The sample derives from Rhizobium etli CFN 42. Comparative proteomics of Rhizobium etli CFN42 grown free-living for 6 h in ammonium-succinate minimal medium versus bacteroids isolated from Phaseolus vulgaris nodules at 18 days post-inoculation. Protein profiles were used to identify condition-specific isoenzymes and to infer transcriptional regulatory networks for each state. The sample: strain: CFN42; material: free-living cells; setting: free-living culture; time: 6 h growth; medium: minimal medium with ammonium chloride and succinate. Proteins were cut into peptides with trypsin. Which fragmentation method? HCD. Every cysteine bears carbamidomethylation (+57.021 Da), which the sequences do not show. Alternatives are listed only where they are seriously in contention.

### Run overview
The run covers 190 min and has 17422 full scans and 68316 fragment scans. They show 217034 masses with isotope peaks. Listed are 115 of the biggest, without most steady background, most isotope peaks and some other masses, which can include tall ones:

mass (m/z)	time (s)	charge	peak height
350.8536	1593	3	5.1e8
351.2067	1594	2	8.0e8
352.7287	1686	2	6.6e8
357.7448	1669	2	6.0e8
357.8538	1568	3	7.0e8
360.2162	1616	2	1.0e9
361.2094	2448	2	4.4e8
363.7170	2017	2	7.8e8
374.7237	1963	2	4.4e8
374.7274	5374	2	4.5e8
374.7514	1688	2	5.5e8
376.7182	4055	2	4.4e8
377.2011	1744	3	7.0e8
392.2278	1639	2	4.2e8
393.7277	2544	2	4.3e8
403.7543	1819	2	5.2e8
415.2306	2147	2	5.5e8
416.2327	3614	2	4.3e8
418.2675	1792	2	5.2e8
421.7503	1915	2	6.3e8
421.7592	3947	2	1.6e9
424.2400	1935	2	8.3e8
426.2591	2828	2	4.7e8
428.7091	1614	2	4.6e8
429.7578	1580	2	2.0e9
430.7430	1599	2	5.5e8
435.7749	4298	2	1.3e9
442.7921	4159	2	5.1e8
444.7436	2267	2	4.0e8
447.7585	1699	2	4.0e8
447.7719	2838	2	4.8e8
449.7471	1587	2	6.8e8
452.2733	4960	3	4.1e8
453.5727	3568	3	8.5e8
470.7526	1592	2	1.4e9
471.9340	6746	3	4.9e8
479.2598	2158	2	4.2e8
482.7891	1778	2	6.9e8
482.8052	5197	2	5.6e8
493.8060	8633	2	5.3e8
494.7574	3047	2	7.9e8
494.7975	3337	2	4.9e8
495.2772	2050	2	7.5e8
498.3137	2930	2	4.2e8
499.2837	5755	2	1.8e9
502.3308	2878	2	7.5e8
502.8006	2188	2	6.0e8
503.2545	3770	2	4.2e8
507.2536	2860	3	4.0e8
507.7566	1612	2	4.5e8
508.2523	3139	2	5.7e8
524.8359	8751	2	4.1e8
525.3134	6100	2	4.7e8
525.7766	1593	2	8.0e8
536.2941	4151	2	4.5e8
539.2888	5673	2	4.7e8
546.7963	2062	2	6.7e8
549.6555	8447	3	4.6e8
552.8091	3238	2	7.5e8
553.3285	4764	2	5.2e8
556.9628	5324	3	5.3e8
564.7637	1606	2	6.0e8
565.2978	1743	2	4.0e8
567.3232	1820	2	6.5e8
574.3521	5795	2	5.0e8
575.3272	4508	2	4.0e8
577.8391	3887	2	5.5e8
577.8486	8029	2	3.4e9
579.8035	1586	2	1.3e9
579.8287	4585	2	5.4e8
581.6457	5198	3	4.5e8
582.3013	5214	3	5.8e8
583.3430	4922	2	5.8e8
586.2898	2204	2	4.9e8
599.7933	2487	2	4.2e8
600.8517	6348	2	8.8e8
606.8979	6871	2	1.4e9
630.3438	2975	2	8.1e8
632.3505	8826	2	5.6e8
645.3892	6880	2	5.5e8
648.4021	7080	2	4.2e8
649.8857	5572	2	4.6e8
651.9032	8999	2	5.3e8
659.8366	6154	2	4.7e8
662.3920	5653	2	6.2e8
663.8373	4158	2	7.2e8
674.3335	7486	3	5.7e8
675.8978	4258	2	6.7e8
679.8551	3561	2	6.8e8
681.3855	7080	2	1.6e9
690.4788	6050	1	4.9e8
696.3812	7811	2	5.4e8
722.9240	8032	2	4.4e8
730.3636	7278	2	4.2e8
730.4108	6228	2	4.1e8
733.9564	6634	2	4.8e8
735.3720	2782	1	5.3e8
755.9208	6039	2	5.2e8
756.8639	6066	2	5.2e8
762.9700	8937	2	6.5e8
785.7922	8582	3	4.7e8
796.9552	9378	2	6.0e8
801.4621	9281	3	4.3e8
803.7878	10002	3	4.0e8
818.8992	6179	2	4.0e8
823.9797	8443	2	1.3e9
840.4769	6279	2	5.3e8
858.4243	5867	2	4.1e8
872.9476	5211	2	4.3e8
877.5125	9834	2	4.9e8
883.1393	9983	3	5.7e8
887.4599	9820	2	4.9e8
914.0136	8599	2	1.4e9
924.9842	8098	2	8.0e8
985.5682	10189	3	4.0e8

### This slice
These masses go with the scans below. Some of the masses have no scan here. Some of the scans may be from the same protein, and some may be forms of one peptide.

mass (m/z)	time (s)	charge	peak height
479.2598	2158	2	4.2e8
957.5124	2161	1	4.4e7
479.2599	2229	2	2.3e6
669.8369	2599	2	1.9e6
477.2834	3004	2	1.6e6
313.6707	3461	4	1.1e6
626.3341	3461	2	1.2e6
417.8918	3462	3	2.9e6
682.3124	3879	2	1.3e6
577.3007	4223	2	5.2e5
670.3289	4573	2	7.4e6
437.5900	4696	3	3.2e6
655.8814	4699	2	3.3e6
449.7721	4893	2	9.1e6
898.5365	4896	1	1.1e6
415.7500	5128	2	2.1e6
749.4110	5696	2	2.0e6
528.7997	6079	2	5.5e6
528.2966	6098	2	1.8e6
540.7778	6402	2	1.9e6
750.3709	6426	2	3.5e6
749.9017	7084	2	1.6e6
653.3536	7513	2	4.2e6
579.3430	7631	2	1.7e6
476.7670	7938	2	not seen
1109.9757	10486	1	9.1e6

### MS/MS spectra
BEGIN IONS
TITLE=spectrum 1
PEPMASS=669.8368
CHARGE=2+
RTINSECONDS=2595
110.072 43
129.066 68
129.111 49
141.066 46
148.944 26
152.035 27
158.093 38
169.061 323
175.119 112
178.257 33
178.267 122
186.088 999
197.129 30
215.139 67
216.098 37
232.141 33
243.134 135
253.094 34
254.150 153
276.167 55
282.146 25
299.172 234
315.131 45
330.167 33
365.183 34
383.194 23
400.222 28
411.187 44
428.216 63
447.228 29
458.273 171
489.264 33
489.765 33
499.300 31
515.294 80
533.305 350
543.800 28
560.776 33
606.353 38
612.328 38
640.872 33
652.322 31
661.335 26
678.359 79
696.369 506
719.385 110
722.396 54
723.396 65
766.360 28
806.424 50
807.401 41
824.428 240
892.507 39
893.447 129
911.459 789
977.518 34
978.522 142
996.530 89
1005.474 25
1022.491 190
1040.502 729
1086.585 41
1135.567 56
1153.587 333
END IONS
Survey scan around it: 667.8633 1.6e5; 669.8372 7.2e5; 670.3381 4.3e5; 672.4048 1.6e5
Possible peptides:
1) GQIESQYGSLTR, very high, 99%
Source protein: Trigger factor (tig, Q2K952)
Annotation: 158.093 [a2+], 169.061 [b2-NH3+], 175.119 [y1+], 186.088 [b2+], 197.129 [LT-H2O internal], 215.139 [LT internal], 216.098 [SQ internal], 243.134 [IE internal], 276.167 [y2+], 282.146 [b3-NH3+], 299.172 [b3+], 330.167 [IES internal], 400.222 [a4+], 411.187 [b4-NH3+], 428.216 [b4+], 447.228 [y8-H2O++], 458.273 [y4-H2O+], 515.294 [y5-H2O+], 533.305 [y5+], 678.359 [y6-H2O+], 696.369 [y6+], 806.424 [y7-H2O+], 807.401 [y7-NH3+], 824.428 [y7+], 893.447 [y8-H2O+], 911.459 [y8+], 1022.491 [y9-H2O+], 1040.502 [y9+], 1135.567 [y10-H2O+], 1153.587 [y10+]

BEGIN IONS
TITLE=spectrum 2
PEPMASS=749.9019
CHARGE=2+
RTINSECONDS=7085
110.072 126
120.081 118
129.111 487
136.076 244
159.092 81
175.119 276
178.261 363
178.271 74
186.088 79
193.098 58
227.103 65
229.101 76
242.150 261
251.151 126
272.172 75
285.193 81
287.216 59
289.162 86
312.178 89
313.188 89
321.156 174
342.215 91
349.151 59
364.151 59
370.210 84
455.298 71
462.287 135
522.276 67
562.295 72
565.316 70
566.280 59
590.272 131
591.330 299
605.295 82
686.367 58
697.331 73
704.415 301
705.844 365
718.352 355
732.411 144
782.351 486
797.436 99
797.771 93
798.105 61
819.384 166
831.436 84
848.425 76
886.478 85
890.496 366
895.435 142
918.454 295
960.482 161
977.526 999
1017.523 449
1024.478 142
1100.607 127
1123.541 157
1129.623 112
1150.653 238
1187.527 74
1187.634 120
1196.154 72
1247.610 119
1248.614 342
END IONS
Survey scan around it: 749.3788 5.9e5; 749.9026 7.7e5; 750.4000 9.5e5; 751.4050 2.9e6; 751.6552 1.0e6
Possible peptides: unknown

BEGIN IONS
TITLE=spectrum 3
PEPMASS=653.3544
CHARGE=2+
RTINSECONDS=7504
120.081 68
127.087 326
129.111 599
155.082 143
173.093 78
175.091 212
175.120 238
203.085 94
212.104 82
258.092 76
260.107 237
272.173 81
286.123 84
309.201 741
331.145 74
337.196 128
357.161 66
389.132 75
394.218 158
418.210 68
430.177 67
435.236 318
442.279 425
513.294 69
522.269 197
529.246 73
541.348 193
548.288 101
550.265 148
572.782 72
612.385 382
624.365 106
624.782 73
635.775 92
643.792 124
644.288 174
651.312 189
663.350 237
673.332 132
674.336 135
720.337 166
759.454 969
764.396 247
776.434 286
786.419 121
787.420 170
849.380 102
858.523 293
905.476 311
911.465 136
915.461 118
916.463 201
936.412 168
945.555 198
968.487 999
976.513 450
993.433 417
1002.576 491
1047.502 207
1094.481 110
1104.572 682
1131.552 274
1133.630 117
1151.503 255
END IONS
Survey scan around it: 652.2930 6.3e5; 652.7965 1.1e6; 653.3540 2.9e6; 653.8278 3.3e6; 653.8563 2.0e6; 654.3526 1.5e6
Possible peptides:
1) ATMGSVFAVPVAR, very high, 99%
Source protein: rRNA methylase protein, TrmH family (spoU, Q2KD71)
Annotation: 120.081 [F immonium], 155.082 [b2-H2O+], 173.093 [b2+], 175.120 [y1+], 286.123 [b3-H2O+], 430.177 [b5-H2O+], 442.279 [y4+], 529.246 [b6-H2O+], 541.348 [y5+], 612.385 [y6+], 759.454 [y7+], 858.523 [y8+], 945.555 [y9+], 1002.576 [y10+]
Probable co-eluting peptide: AMGAAELLDYPR [z=2] - 203.085 [b2+], 260.107 [b3+], 272.173 [y2+], 331.145 [b4+], 435.236 [y3+], 550.265 [y4+], 663.350 [y5+], 776.434 [y6+], 905.476 [y7+], 976.513 [y8+], 1104.572 [y10+]

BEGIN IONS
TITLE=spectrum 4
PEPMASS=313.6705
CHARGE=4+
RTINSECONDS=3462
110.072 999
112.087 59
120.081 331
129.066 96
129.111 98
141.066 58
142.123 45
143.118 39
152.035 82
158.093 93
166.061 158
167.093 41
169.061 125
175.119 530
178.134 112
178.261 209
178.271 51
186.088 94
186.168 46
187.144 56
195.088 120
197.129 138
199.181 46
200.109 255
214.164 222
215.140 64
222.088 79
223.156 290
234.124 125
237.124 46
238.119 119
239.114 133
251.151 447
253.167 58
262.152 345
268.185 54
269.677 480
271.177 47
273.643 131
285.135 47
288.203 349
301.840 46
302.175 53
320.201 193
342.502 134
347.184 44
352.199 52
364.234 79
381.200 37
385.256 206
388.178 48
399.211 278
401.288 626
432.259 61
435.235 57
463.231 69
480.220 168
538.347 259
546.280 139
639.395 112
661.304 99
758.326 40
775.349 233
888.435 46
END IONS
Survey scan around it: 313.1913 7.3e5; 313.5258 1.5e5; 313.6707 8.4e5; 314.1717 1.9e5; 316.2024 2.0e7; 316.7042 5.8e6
Possible peptides:
1) ILHINDFHSR, very high, 99%
Source protein: Probable 5`-nucleotidase protein (RHE_CH03555, Q2K4C5)
Annotation: 110.072 [H immonium], 112.087 [R-NH3 immonium], 120.081 [F immonium], 158.093 [y1-NH3+], 175.119 [y1+], 199.181 [a2+], 200.109 [y3++], 262.152 [y2+], 273.643 [y4++], 342.502 [y8+++], 364.234 [b3+], 381.200 [y3-H2O+], 388.178 [y6++], 399.211 [y3+], 480.220 [HIND internal], 546.280 [y4+], 661.304 [y5+], 758.326 [y6-NH3+], 775.349 [y6+], 888.435 [y7+]

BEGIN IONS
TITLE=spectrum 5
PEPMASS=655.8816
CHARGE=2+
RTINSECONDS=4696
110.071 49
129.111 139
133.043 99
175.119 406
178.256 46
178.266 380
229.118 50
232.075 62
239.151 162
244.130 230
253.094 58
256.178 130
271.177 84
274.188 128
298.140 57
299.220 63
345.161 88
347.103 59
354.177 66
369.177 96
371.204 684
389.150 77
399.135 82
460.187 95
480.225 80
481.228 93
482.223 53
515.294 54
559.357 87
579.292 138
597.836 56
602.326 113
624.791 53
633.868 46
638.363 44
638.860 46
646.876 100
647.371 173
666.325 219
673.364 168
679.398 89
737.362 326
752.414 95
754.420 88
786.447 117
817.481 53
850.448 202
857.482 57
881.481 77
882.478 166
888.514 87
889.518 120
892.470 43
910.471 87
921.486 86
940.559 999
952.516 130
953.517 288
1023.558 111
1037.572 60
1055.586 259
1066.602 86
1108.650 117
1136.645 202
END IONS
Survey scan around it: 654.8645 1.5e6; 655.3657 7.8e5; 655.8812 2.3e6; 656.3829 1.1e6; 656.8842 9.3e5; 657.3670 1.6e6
Possible peptides:
1) VRDPGNLGTIIR, very high, 99%
Source protein: rRNA methylase protein, TrmH family (spoU, Q2KD71)
Annotation: 175.119 [y1+], 239.151 [b2-NH3+], 256.178 [b2+], 271.177 [y2-NH3+], 354.177 [b3-NH3+], 371.204 [b3+], 559.357 [y5+], 597.836 [y11-NH3++], 646.876 [precursor-H2O++], 647.371 [precursor-NH3++], 882.478 [a9+], 892.470 [b9-H2O+], 910.471 [b9+], 940.559 [y9+], 1023.558 [b10+], 1037.572 [y10-H2O+], 1055.586 [y10+], 1108.650 [a11+], 1136.645 [b11+]

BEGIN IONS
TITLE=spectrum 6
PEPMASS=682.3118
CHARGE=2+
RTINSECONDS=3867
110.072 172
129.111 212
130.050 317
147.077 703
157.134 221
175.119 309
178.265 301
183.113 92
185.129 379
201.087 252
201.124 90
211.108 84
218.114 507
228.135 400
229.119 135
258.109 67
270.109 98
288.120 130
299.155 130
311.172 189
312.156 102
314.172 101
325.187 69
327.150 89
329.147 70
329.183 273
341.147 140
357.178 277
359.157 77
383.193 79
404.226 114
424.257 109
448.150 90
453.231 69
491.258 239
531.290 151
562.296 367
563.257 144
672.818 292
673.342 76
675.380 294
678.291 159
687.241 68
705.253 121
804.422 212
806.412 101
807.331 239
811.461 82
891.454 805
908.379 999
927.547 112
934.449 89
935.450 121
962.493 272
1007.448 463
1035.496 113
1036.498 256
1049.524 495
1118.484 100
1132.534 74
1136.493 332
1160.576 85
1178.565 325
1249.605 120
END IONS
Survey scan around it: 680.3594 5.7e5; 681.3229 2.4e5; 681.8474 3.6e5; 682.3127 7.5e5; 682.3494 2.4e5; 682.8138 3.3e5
Possible peptides:
1) AGVEVTEDEMQR, very high, 99%
Source protein: Trigger factor (tig, Q2K952)
Annotation: 175.119 [y1+], 228.135 [b3+], 329.183 [a4+], 357.178 [b4+], 563.257 [y4+], 678.291 [y5+], 807.331 [y6+], 908.379 [y7+], 1007.448 [y8+], 1118.484 [y9-H2O+], 1136.493 [y9+]

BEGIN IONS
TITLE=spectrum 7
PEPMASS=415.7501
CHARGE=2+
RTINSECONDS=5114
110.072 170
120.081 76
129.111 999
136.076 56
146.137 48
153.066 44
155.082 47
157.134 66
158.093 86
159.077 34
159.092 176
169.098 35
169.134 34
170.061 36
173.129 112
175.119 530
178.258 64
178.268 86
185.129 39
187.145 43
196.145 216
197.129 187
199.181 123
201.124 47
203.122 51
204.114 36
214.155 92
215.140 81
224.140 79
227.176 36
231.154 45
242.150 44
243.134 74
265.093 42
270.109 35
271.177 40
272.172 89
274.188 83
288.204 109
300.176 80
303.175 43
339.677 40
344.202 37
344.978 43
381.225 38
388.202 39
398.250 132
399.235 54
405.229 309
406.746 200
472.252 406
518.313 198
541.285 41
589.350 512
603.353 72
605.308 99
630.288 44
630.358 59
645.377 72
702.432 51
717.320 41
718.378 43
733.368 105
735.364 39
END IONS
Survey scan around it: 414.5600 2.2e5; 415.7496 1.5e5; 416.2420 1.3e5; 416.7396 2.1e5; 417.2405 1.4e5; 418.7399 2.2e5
Possible peptides:
1) QLALMVR, very high, 99%
Source protein: Probable peptide ABC transporter, substrate-binding-protein (RHE_PC00135, Q2K1I1)
Annotation: 158.093 [y1-NH3+], 175.119 [y1+], 214.155 [a2+], 224.140 [b2-H2O+], 242.150 [b2+], 274.188 [y2+], 344.202 [LMV internal], 388.202 [y3-NH3+], 405.229 [y3+], 406.746 [precursor-H2O++], 518.313 [y4+], 589.350 [y5+], 702.432 [y6+]

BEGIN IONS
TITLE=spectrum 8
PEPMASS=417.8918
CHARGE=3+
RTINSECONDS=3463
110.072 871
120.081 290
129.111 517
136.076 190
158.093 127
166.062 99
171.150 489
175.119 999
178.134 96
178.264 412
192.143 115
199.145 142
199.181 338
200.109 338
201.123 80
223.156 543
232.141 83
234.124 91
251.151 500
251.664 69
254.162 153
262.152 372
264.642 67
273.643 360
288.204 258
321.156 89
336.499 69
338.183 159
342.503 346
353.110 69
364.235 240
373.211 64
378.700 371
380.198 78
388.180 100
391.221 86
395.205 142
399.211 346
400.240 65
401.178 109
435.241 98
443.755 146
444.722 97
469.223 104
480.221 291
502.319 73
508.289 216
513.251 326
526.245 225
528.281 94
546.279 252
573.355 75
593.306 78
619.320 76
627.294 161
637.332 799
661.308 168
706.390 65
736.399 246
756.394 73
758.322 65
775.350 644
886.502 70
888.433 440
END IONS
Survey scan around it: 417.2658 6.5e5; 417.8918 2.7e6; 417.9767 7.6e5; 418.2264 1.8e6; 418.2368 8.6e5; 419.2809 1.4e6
Same neutral mass as scan 4, in a different charge state and at about the same time. Recurring here: that scan's y3++, y4+, y4++, y5+, y6+, y6++, y7+ and y8+++.
Possible peptides:
1) ILHINDFHSR, very high, 99%
Source protein: Probable 5`-nucleotidase protein (RHE_CH03555, Q2K4C5)
Annotation: 110.072 [H immonium], 120.081 [F immonium], 158.093 [y1-NH3+], 175.119 [y1+], 199.181 [a2+], 200.109 [y3++], 223.156 [LH-CO internal], 251.151 [LH internal], 262.152 [y2+], 273.643 [y4++], 342.503 [y8+++], 364.235 [b3+], 380.198 [y9+++], 388.180 [y6++], 399.211 [y3+], 444.722 [y7++], 480.221 [HIND internal], 513.251 [y8++], 546.279 [y4+], 573.355 [b5-H2O+], 661.308 [y5+], 706.390 [b6+], 758.322 [y6-NH3+], 775.350 [y6+], 888.433 [y7+]

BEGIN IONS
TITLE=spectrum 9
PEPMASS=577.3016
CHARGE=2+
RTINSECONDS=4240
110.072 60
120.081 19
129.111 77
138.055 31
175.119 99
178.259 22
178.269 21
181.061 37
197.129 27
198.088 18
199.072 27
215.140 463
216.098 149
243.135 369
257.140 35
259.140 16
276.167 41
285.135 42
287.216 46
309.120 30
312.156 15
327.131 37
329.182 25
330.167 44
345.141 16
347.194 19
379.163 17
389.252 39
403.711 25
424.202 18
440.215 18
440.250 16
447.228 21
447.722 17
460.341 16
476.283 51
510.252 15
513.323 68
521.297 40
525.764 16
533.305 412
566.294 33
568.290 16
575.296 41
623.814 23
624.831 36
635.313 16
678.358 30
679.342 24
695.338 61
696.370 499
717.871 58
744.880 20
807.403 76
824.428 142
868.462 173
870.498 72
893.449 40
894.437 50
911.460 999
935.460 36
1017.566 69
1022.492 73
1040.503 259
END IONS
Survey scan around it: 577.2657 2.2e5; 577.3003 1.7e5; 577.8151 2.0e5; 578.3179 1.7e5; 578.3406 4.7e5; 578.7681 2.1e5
Compared with scan 1, this peptide measures about 185.07 Da lighter. Shared peaks include scan 1's y1+, y2+, y5+, y6+, y7+, y8+ and y9+.
Possible peptides:
1) IESQYGSLTR, high, 90%
Source protein: Trigger factor (tig, Q2K952)
Annotation: 175.119 [y1+], 198.088 [SQ-H2O internal], 215.140 [a2+], 216.098 [SQ internal], 243.135 [b2+], 259.140 [y2-NH3+], 276.167 [y2+], 312.156 [b3-H2O+], 327.131 [ESQ-H2O internal], 330.167 [b3+], 345.141 [ESQ internal], 379.163 [SQY internal], 389.252 [y3+], 403.711 [y7-H2O++], 440.215 [b4-H2O+], 447.228 [y8-H2O++], 447.722 [y8-NH3++], 476.283 [y4+], 533.305 [y5+], 568.290 [precursor-H2O++], 678.358 [y6-H2O+], 679.342 [y6-NH3+], 696.370 [y6+], 807.403 [y7-NH3+], 824.428 [y7+], 893.449 [y8-H2O+], 894.437 [y8-NH3+], 911.460 [y8+], 1022.492 [y9-H2O+], 1040.503 [y9+]

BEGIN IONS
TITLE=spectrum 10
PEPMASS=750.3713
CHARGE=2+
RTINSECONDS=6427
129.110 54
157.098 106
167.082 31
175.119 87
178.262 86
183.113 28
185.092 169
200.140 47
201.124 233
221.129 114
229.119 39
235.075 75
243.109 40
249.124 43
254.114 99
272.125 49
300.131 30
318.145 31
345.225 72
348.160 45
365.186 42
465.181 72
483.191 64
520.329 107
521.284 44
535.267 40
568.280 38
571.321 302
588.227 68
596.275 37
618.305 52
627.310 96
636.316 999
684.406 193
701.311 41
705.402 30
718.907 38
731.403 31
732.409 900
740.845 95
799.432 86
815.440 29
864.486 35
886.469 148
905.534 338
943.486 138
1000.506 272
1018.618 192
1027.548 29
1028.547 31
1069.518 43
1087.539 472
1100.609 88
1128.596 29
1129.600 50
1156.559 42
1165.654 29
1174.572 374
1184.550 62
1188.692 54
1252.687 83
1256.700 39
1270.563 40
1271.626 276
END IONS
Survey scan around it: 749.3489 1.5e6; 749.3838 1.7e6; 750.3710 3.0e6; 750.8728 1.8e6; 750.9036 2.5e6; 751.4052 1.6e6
Possible peptides:
1) DIPSSGGSDLPEGLR, very high, 99%
Source protein: Hypothetical conserved membrane protein (RHE_CH02215, Q2K840)
Annotation: 157.098 [PS-CO internal], 167.082 [PS-H2O internal], 175.119 [y1+], 185.092 [PS internal], 201.124 [a2+], 229.119 [b2+], 254.114 [PSS-H2O internal], 272.125 [PSS internal], 345.225 [y3+], 535.267 [y11-H2O++], 571.321 [y5+], 627.310 [y13-H2O++], 636.316 [y13++], 684.406 [y6+], 701.311 [b8+], 799.432 [y7+], 886.469 [y8+], 943.486 [y9+], 1000.506 [y10+], 1087.539 [y11+], 1156.559 [y12-H2O+], 1174.572 [y12+], 1271.626 [y13+]

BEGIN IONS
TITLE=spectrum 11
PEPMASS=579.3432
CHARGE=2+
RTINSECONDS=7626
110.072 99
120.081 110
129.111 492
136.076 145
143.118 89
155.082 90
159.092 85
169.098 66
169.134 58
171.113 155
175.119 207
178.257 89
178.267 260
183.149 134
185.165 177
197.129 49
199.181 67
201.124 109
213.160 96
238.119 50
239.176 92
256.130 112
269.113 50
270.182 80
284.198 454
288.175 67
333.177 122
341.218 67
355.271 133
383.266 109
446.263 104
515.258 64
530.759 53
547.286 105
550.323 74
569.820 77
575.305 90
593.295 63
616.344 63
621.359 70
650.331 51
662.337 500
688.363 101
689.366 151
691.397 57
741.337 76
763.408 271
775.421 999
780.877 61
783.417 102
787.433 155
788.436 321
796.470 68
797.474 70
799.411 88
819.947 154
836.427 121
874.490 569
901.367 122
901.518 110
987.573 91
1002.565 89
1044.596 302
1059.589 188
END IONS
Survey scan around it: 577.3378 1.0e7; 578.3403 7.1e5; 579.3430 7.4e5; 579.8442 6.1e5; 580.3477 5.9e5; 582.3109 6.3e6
Possible peptides:
1) LGLVLSEIGEK, very high, 99%
Source protein: Trigger factor (tig, Q2K952)
Annotation: 143.118 [a2+], 171.113 [b2+], 270.182 [GLV internal], 284.198 [b3+], 333.177 [y3+], 355.271 [a4+], 383.266 [b4+], 446.263 [y4+], 575.305 [y5+], 662.337 [y6+], 775.421 [y7+], 874.490 [y8+], 987.573 [y9+], 1044.596 [y10+]

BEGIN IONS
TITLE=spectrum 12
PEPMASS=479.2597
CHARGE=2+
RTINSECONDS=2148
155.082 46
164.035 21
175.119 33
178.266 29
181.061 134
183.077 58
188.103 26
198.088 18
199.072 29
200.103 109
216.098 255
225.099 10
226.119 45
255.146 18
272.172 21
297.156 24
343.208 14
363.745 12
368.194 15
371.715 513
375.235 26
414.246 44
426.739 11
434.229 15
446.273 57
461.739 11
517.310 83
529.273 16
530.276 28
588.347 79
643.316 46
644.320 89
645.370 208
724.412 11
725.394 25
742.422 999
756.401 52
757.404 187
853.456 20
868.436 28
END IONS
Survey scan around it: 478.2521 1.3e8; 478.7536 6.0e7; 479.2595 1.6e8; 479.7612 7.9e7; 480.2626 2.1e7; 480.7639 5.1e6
Possible peptides:
1) SQPGAAASIR, very high, 99%
Source protein: Trigger factor (tig, Q2K952)
Annotation: 155.082 [PG internal], 175.119 [y1+], 188.103 [a2+], 198.088 [b2-H2O+], 199.072 [b2-NH3+], 216.098 [b2+], 226.119 [QP internal], 297.156 [PGAA internal], 368.194 [PGAAA internal], 371.715 [y8++], 375.235 [y3+], 426.739 [y9-H2O++], 446.273 [y4+], 517.310 [y5+], 588.347 [y6+], 645.370 [y7+], 724.412 [y8-H2O+], 725.394 [y8-NH3+], 742.422 [y8+], 853.456 [y9-NH3+]
Probable co-eluting peptide: AQLNDAAPR [z=2] - 200.103 [b2+], 272.172 [y2+], 343.208 [y3+], 414.246 [y4+], 529.273 [y5+], 643.316 [y6+], 756.401 [y7+]

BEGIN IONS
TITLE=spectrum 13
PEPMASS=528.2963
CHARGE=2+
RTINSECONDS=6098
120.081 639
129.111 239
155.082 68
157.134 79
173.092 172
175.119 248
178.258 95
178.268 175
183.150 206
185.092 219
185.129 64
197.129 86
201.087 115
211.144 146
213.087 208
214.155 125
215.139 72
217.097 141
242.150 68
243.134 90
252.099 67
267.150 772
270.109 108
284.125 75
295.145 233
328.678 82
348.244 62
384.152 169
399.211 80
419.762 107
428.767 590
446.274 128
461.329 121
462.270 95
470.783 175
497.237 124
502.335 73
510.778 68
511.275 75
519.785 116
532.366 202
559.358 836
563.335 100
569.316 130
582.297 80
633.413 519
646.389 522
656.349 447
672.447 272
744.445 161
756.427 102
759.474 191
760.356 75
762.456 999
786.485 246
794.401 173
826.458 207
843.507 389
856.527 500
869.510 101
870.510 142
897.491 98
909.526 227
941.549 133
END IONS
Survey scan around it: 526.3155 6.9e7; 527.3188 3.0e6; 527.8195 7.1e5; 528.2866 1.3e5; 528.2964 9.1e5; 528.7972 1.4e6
Possible peptides:
1) DPGNLGTIIR, very high, 99%
Source protein: rRNA methylase protein, TrmH family (spoU, Q2KD71)
Annotation: 175.119 [y1+], 185.092 [a2+], 213.087 [b2+], 252.099 [b3-H2O+], 270.109 [b3+], 384.152 [b4+], 462.270 [y9-NH3++], 470.783 [y9++], 497.237 [b5+], 502.335 [y4+], 519.785 [precursor-NH3++], 559.358 [y5+], 672.447 [y6+], 786.485 [y7+], 843.507 [y8+]

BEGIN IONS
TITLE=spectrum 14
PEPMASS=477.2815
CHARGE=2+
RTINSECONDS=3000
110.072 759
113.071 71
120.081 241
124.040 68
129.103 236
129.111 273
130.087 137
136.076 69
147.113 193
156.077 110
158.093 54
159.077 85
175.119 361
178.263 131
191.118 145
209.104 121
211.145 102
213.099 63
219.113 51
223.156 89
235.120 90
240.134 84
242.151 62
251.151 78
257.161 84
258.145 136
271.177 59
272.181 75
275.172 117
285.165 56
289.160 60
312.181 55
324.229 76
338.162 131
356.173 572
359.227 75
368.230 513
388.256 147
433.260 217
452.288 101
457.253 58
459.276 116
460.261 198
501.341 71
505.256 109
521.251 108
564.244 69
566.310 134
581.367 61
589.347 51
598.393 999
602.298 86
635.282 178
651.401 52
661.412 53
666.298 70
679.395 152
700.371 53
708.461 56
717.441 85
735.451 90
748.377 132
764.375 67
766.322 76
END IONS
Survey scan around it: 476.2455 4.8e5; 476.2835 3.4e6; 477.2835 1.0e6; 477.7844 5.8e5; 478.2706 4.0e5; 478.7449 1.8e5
Possible peptides:
1) FAHPLLQK, very high, 99%
Source protein: Small ribosomal subunit protein uS17 (rpsQ, Q2K9K7)
Annotation: 110.072 [H immonium], 120.081 [F immonium], 129.103 [y1-H2O+], 130.087 [y1-NH3+], 147.113 [y1+], 191.118 [a2+], 209.104 [AH internal], 211.145 [PL internal], 219.113 [b2+], 235.120 [HP internal], 242.151 [LQ internal], 257.161 [y2-H2O+], 258.145 [y2-NH3+], 275.172 [y2+], 324.229 [PLL internal], 338.162 [b3-H2O+], 356.173 [b3+], 368.230 [y6++], 388.256 [y3+], 452.288 [PLLQ internal], 501.341 [y4+], 566.310 [b5+], 581.367 [y5-NH3+], 598.393 [y5+], 651.401 [a6+], 679.395 [b6+], 735.451 [y6+]

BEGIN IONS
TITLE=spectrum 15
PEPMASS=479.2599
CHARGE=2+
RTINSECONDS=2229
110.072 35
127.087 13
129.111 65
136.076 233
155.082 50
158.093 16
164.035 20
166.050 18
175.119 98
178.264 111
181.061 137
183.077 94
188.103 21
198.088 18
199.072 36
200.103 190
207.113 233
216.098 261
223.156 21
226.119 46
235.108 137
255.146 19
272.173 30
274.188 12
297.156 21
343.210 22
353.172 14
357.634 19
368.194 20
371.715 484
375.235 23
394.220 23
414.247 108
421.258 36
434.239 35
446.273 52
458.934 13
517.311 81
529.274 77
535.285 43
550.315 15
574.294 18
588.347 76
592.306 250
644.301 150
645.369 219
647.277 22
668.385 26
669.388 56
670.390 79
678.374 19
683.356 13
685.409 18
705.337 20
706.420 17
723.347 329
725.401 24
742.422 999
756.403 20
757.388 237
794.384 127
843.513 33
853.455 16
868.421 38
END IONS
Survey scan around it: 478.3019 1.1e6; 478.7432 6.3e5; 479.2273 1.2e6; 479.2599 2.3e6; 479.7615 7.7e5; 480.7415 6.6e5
Same precursor as scan 12. Recurring here: that scan's y1+, y3+, y4+, y5+, y6+, y7+, y8+ and y8++.
Possible peptides:
1) SQPGAAASIR, very high, 99%
Source protein: Trigger factor (tig, Q2K952)
Annotation: 127.087 [PG-CO internal], 155.082 [PG internal], 158.093 [y1-NH3+], 175.119 [y1+], 188.103 [a2+], 198.088 [b2-H2O+], 199.072 [b2-NH3+], 200.103 [GAA internal], 216.098 [b2+], 226.119 [QP internal], 297.156 [PGAA internal], 368.194 [PGAAA internal], 371.715 [y8++], 375.235 [y3+], 446.273 [y4+], 517.311 [y5+], 588.347 [y6+], 645.369 [y7+], 725.401 [y8-NH3+], 742.422 [y8+], 853.455 [y9-NH3+]

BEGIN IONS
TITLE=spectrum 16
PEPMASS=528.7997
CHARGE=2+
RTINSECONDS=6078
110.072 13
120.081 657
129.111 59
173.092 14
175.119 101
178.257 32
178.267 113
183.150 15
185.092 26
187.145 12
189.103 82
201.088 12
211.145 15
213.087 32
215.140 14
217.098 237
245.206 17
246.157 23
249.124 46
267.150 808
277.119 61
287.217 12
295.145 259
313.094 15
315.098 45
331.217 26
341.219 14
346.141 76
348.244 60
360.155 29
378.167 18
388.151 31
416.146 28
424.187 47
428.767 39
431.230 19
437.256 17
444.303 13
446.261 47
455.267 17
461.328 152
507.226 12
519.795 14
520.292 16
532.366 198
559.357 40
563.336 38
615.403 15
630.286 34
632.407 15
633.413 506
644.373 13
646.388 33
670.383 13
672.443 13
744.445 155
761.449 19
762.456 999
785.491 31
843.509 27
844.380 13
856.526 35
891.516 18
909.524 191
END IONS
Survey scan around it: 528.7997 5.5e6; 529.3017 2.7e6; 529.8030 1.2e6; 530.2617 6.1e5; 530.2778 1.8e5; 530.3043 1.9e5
Possible peptides:
1) DPGNLGTIIR at M+1, very low, 25%
Source protein: rRNA methylase protein, TrmH family (spoU, Q2KD71), if the peptide is right
Annotation: 175.119 [y1+], 185.092 [a2+], 213.087 [b2+], 559.357 [y5+], 672.443 [y6+], 843.509 [y8+]

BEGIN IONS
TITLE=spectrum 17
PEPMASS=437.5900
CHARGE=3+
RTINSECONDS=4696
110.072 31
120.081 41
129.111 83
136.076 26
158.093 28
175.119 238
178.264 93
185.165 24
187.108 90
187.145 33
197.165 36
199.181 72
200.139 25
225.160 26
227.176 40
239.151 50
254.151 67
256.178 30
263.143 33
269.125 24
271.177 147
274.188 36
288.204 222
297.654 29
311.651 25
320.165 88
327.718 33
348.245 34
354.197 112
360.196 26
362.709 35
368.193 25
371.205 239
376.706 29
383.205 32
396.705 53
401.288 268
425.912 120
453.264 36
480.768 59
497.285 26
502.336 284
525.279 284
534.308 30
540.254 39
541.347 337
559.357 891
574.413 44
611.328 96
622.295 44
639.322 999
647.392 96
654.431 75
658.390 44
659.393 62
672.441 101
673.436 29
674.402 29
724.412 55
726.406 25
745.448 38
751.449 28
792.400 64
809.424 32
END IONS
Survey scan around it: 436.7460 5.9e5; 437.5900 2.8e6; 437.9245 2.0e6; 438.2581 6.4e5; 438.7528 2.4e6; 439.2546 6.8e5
The same neutral mass as scan 5, in a different charge state and at about the same time. The peaks in common include that scan's b2+, b3+, y1+ and y5+.
Possible peptides:
1) VRDPGNLGTIIR, very high, 99%
Source protein: rRNA methylase protein, TrmH family (spoU, Q2KD71)
Annotation: 158.093 [y1-NH3+], 175.119 [y1+], 199.181 [II-CO internal], 227.176 [II internal], 239.151 [b2-NH3+], 256.178 [b2+], 263.143 [b5++], 269.125 [PGN internal], 271.177 [y2-NH3+], 288.204 [y2+], 311.651 [b6-NH3++], 320.165 [b6++], 327.718 [y6-H2O++], 368.193 [b7-NH3++], 371.205 [b3+], 376.706 [b7++], 396.705 [b8-NH3++], 401.288 [y3+], 497.285 [a5+], 502.336 [y4+], 525.279 [b5+], 541.347 [y5-H2O+], 559.357 [y5+], 611.328 [a6+], 622.295 [b6-NH3+], 639.322 [b6+], 654.431 [y6-H2O+], 672.441 [y6+], 792.400 [b8-NH3+], 809.424 [b8+]

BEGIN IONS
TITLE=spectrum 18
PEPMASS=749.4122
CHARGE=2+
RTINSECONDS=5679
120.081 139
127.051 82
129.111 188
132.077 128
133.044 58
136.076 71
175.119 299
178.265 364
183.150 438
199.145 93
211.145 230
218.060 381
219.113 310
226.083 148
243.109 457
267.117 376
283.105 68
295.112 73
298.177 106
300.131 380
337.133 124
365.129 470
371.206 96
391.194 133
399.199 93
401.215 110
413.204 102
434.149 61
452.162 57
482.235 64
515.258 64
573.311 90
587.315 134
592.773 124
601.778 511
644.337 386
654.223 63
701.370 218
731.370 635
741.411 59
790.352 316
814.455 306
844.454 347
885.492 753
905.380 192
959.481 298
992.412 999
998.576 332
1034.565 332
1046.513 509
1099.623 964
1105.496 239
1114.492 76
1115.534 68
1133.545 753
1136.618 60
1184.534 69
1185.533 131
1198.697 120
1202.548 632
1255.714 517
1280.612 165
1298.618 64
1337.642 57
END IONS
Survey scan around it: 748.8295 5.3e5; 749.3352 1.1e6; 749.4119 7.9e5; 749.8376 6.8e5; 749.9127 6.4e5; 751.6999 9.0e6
Possible peptides:
1) NQGVTIAIQNGGGLR, very high, 99%
Source protein: Probable 5`-nucleotidase protein (RHE_CH03555, Q2K4C5)
Annotation: 175.119 [y1+], 226.083 [b2-NH3+], 243.109 [b2+], 283.105 [b3-NH3+], 300.131 [b3+], 371.206 [a4+], 399.199 [b4+], 482.235 [b5-H2O+], 573.311 [y6+], 701.370 [y7+], 814.455 [y8+], 885.492 [y9+], 998.576 [y10+], 1099.623 [y11+], 1198.697 [y12+], 1255.714 [y13+]
Probable co-eluting peptide: CGFSSDLSGPVTDR [z=2] - 218.060 [b2+], 365.129 [b3+], 391.194 [y3+], 452.162 [b4+], 587.315 [y5+], 644.337 [y6+], 654.223 [b6+], 731.370 [y7+], 844.454 [y8+], 959.481 [y9+], 1046.513 [y10+], 1133.545 [y11+], 1280.612 [y12+], 1337.642 [y13+]

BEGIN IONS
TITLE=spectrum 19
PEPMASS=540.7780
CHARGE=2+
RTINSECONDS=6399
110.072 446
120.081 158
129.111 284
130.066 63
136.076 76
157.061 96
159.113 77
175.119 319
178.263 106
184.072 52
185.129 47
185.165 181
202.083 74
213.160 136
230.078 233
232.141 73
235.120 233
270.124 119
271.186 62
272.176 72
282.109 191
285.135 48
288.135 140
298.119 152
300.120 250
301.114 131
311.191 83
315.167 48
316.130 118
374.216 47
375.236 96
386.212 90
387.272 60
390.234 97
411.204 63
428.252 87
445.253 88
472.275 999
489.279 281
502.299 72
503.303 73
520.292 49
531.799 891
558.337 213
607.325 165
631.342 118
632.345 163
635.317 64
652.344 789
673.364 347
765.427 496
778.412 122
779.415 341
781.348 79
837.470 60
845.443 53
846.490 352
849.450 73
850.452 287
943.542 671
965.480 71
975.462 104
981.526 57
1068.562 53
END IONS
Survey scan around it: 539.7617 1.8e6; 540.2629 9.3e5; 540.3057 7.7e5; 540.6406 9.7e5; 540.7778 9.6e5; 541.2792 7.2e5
Possible peptides:
1) EWIYNSLR, high, 95%
Source protein: Hypothetical conserved membrane protein (RHE_CH02215, Q2K840)
Annotation: 136.076 [Y immonium], 175.119 [y1+], 288.135 [a2+], 298.119 [b2-H2O+], 315.167 [NSL internal], 316.130 [b2+], 374.216 [y6-H2O++], 375.236 [y3+], 411.204 [b3-H2O+], 489.279 [y4+], 635.317 [y5-NH3+], 652.344 [y5+], 765.427 [y6+]

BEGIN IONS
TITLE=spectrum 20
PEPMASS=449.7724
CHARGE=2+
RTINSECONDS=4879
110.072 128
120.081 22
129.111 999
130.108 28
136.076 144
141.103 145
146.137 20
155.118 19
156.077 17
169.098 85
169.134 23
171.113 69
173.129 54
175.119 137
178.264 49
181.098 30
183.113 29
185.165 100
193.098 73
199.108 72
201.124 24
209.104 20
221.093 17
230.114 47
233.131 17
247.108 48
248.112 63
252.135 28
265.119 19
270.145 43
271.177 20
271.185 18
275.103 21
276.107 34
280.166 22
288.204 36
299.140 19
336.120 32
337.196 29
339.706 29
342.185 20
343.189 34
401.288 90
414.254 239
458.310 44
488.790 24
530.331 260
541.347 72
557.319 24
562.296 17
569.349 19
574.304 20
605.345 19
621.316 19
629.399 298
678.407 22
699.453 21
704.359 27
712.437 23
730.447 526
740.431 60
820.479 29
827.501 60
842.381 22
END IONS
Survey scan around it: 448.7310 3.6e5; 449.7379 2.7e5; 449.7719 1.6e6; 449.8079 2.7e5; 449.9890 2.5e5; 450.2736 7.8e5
Possible peptides:
1) APTVEILR, very high, 99%
Source protein: Probable peptide ABC transporter, substrate-binding-protein (RHE_PC00135, Q2K1I1)
Annotation: 141.103 [a2+], 169.098 [b2+], 171.113 [PT-CO internal], 173.129 [TV-CO internal], 175.119 [y1+], 181.098 [PT-H2O internal], 183.113 [TV-H2O internal], 199.108 [PT internal], 201.124 [TV internal], 252.135 [b3-H2O+], 270.145 [b3+], 271.177 [y2-NH3+], 288.204 [y2+], 401.288 [y3+], 414.254 [y7++], 530.331 [y4+], 629.399 [y5+], 712.437 [y6-H2O+], 730.447 [y6+], 827.501 [y7+]

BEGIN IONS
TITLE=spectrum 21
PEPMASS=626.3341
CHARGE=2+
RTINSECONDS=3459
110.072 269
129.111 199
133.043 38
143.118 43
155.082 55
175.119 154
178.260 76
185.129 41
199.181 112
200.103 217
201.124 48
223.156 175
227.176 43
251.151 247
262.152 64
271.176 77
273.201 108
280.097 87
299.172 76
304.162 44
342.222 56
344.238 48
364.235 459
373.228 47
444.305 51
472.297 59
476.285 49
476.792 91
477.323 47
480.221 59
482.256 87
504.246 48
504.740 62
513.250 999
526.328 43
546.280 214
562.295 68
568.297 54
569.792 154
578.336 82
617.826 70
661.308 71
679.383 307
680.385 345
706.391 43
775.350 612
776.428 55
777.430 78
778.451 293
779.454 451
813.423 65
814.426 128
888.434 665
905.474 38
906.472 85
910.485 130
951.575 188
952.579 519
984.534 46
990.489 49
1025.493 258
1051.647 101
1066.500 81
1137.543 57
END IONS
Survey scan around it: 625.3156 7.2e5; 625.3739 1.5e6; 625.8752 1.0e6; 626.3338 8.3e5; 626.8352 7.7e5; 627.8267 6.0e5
Same neutral mass as scan 8, in a different charge state and at about the same time. Recurring here: that scan's b6+, y1+, y2+, y4+, y5+, y6+, y7+ and y8++.
Possible peptides:
1) ILHINDFHSR, very high, 99%
Source protein: Probable 5`-nucleotidase protein (RHE_CH03555, Q2K4C5)
Annotation: 110.072 [H immonium], 175.119 [y1+], 199.181 [a2+], 223.156 [LH-CO internal], 227.176 [b2+], 251.151 [LH internal], 262.152 [y2+], 364.235 [b3+], 477.323 [b4+], 480.221 [HIND internal], 504.246 [y8-H2O++], 504.740 [y8-NH3++], 513.250 [y8++], 546.280 [y4+], 569.792 [y9++], 617.826 [precursor-NH3++], 661.308 [y5+], 706.391 [b6+], 775.350 [y6+], 888.434 [y7+], 1025.493 [y8+]

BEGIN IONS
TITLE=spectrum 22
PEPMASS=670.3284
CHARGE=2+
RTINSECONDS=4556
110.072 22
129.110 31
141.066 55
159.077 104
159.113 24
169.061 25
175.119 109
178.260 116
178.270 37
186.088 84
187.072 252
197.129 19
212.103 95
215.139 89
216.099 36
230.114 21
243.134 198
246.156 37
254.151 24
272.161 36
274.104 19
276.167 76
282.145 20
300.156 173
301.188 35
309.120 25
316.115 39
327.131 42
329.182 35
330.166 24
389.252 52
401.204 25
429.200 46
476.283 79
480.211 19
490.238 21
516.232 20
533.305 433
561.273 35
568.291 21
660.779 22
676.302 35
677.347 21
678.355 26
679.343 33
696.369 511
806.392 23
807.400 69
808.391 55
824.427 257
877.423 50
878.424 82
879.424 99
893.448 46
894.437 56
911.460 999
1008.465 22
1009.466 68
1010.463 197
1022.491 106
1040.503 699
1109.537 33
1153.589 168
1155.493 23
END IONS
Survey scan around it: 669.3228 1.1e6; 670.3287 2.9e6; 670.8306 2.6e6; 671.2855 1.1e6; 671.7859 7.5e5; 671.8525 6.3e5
Against scan 1, this peptide measures about 0.98 Da heavier. Shared peaks include scan 1's y1+, y2+, y5+, y6+, y7+, y8+, y9+ and y10+. Shifted by that mass: that scan's b2+ to 187.072, b3+ to 300.156, b4+ to 429.200.
Possible peptides:
1) GQ[Deamidated]IESQYGSLTR, very high, 98%
Source protein: Trigger factor (tig, Q2K952)
Annotation: 159.077 [a2+], 169.061 [b2-H2O+], 175.119 [y1+], 187.072 [b2+], 197.129 [LT-H2O internal], 215.139 [LT internal], 216.099 [SQ internal], 243.134 [Q[Deamidated]I internal], 272.161 [a3+], 276.167 [y2+], 282.145 [b3-H2O+], 300.156 [b3+], 330.166 [IES internal], 389.252 [y3+], 401.204 [a4+], 429.200 [b4+], 476.283 [y4+], 516.232 [b5+], 533.305 [y5+], 568.291 [y10-H2O++], 678.355 [y6-H2O+], 679.343 [y6-NH3+], 696.369 [y6+], 807.400 [y7-NH3+], 824.427 [y7+], 893.448 [y8-H2O+], 894.437 [y8-NH3+], 911.460 [y8+], 1022.491 [y9-H2O+], 1040.503 [y9+], 1153.589 [y10+]

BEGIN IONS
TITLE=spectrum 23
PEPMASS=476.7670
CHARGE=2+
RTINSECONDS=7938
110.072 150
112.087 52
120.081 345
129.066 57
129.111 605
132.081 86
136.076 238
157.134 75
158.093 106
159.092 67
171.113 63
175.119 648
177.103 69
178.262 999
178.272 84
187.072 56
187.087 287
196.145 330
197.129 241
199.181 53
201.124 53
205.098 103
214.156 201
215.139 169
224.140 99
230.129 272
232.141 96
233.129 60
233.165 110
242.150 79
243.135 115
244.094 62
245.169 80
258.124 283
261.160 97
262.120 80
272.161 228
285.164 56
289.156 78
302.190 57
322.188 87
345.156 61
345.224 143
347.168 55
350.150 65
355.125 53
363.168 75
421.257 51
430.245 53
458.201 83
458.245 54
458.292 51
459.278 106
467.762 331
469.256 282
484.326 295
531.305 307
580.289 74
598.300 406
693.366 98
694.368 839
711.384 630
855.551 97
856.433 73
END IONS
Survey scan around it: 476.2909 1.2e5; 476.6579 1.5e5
Possible peptides:
1) QILEFFR, very high, 99%
Source protein: Trigger factor (tig, Q2K952)
Annotation: 112.087 [R-NH3 immonium], 120.081 [F immonium], 158.093 [y1-NH3+], 175.119 [y1+], 214.156 [a2+], 224.140 [b2-H2O+], 242.150 [b2+], 322.188 [y2+], 467.762 [precursor-H2O++], 469.256 [y3+], 580.289 [y4-H2O+], 598.300 [y4+], 711.384 [y5+]

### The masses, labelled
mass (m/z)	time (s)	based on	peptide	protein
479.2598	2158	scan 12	SQPGAAASIR	tig
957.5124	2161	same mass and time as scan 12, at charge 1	SQPGAAASIR	tig
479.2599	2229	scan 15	SQPGAAASIR	tig
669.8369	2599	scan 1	GQIESQYGSLTR	tig
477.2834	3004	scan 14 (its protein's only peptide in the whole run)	FAHPLLQK	rpsQ (rests on one peptide)
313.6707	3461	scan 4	ILHINDFHSR	Probable 5`-nucleotidase protein (Q2K4C5)
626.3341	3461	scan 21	ILHINDFHSR	Probable 5`-nucleotidase protein (Q2K4C5)
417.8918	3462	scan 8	ILHINDFHSR	Probable 5`-nucleotidase protein (Q2K4C5)
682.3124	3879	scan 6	AGVEVTEDEMQR	tig
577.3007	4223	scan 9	IESQYGSLTR	tig
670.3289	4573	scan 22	GQ[Deamidated]IESQYGSLTR	tig
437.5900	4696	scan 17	VRDPGNLGTIIR	spoU
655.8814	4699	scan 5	VRDPGNLGTIIR	spoU
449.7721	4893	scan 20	APTVEILR	Probable peptide ABC transporter, substrate-binding-protein (Q2K1I1)
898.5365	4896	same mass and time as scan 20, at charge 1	APTVEILR	Probable peptide ABC transporter, substrate-binding-protein (Q2K1I1)
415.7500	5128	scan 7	QLALMVR	Probable peptide ABC transporter, substrate-binding-protein (Q2K1I1)
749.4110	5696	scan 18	NQGVTIAIQNGGGLR	Probable 5`-nucleotidase protein (Q2K4C5)
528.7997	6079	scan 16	DPGNLGTIIR at M+1 (only a guess)	spoU, if the peptide is right
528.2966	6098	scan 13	DPGNLGTIIR	spoU
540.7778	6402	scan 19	EWIYNSLR	Hypothetical conserved membrane protein (Q2K840)
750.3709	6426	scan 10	DIPSSGGSDLPEGLR	Hypothetical conserved membrane protein (Q2K840)
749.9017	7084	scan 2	unknown	-
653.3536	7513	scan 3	ATMGSVFAVPVAR	spoU
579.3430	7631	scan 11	LGLVLSEIGEK	tig
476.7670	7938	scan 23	QILEFFR	tig
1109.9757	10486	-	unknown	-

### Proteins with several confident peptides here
- Scans 1, 6, 9, 11, 12, 15, 22 and 23: 6 peptides of Trigger factor (tig, Q2K952). These scans cover residues 278-289, 359-381 and 396-412 of its 494 residues.
- Scans 3, 5, 13 and 17: 3 peptides of rRNA methylase protein, TrmH family (spoU, Q2KD71). These scans cover residues 140-151 and 178-190 of its 286 residues. Scan 16 may belong here too.
- Scans 4, 8, 18 and 21: 2 peptides of Probable 5`-nucleotidase protein (RHE_CH03555, Q2K4C5). These scans cover residues 30-39 and 372-386 of its 668 residues.
- Scans 7 and 20: 2 peptides of Probable peptide ABC transporter, substrate-binding-protein (RHE_PC00135, Q2K1I1). These scans cover residues 273-280 and 474-480 of its 525 residues.
- Scans 10 and 19: 2 peptides of Hypothetical conserved membrane protein (RHE_CH02215, Q2K840). These scans cover residues 44-51 and 241-255 of its 255 residues.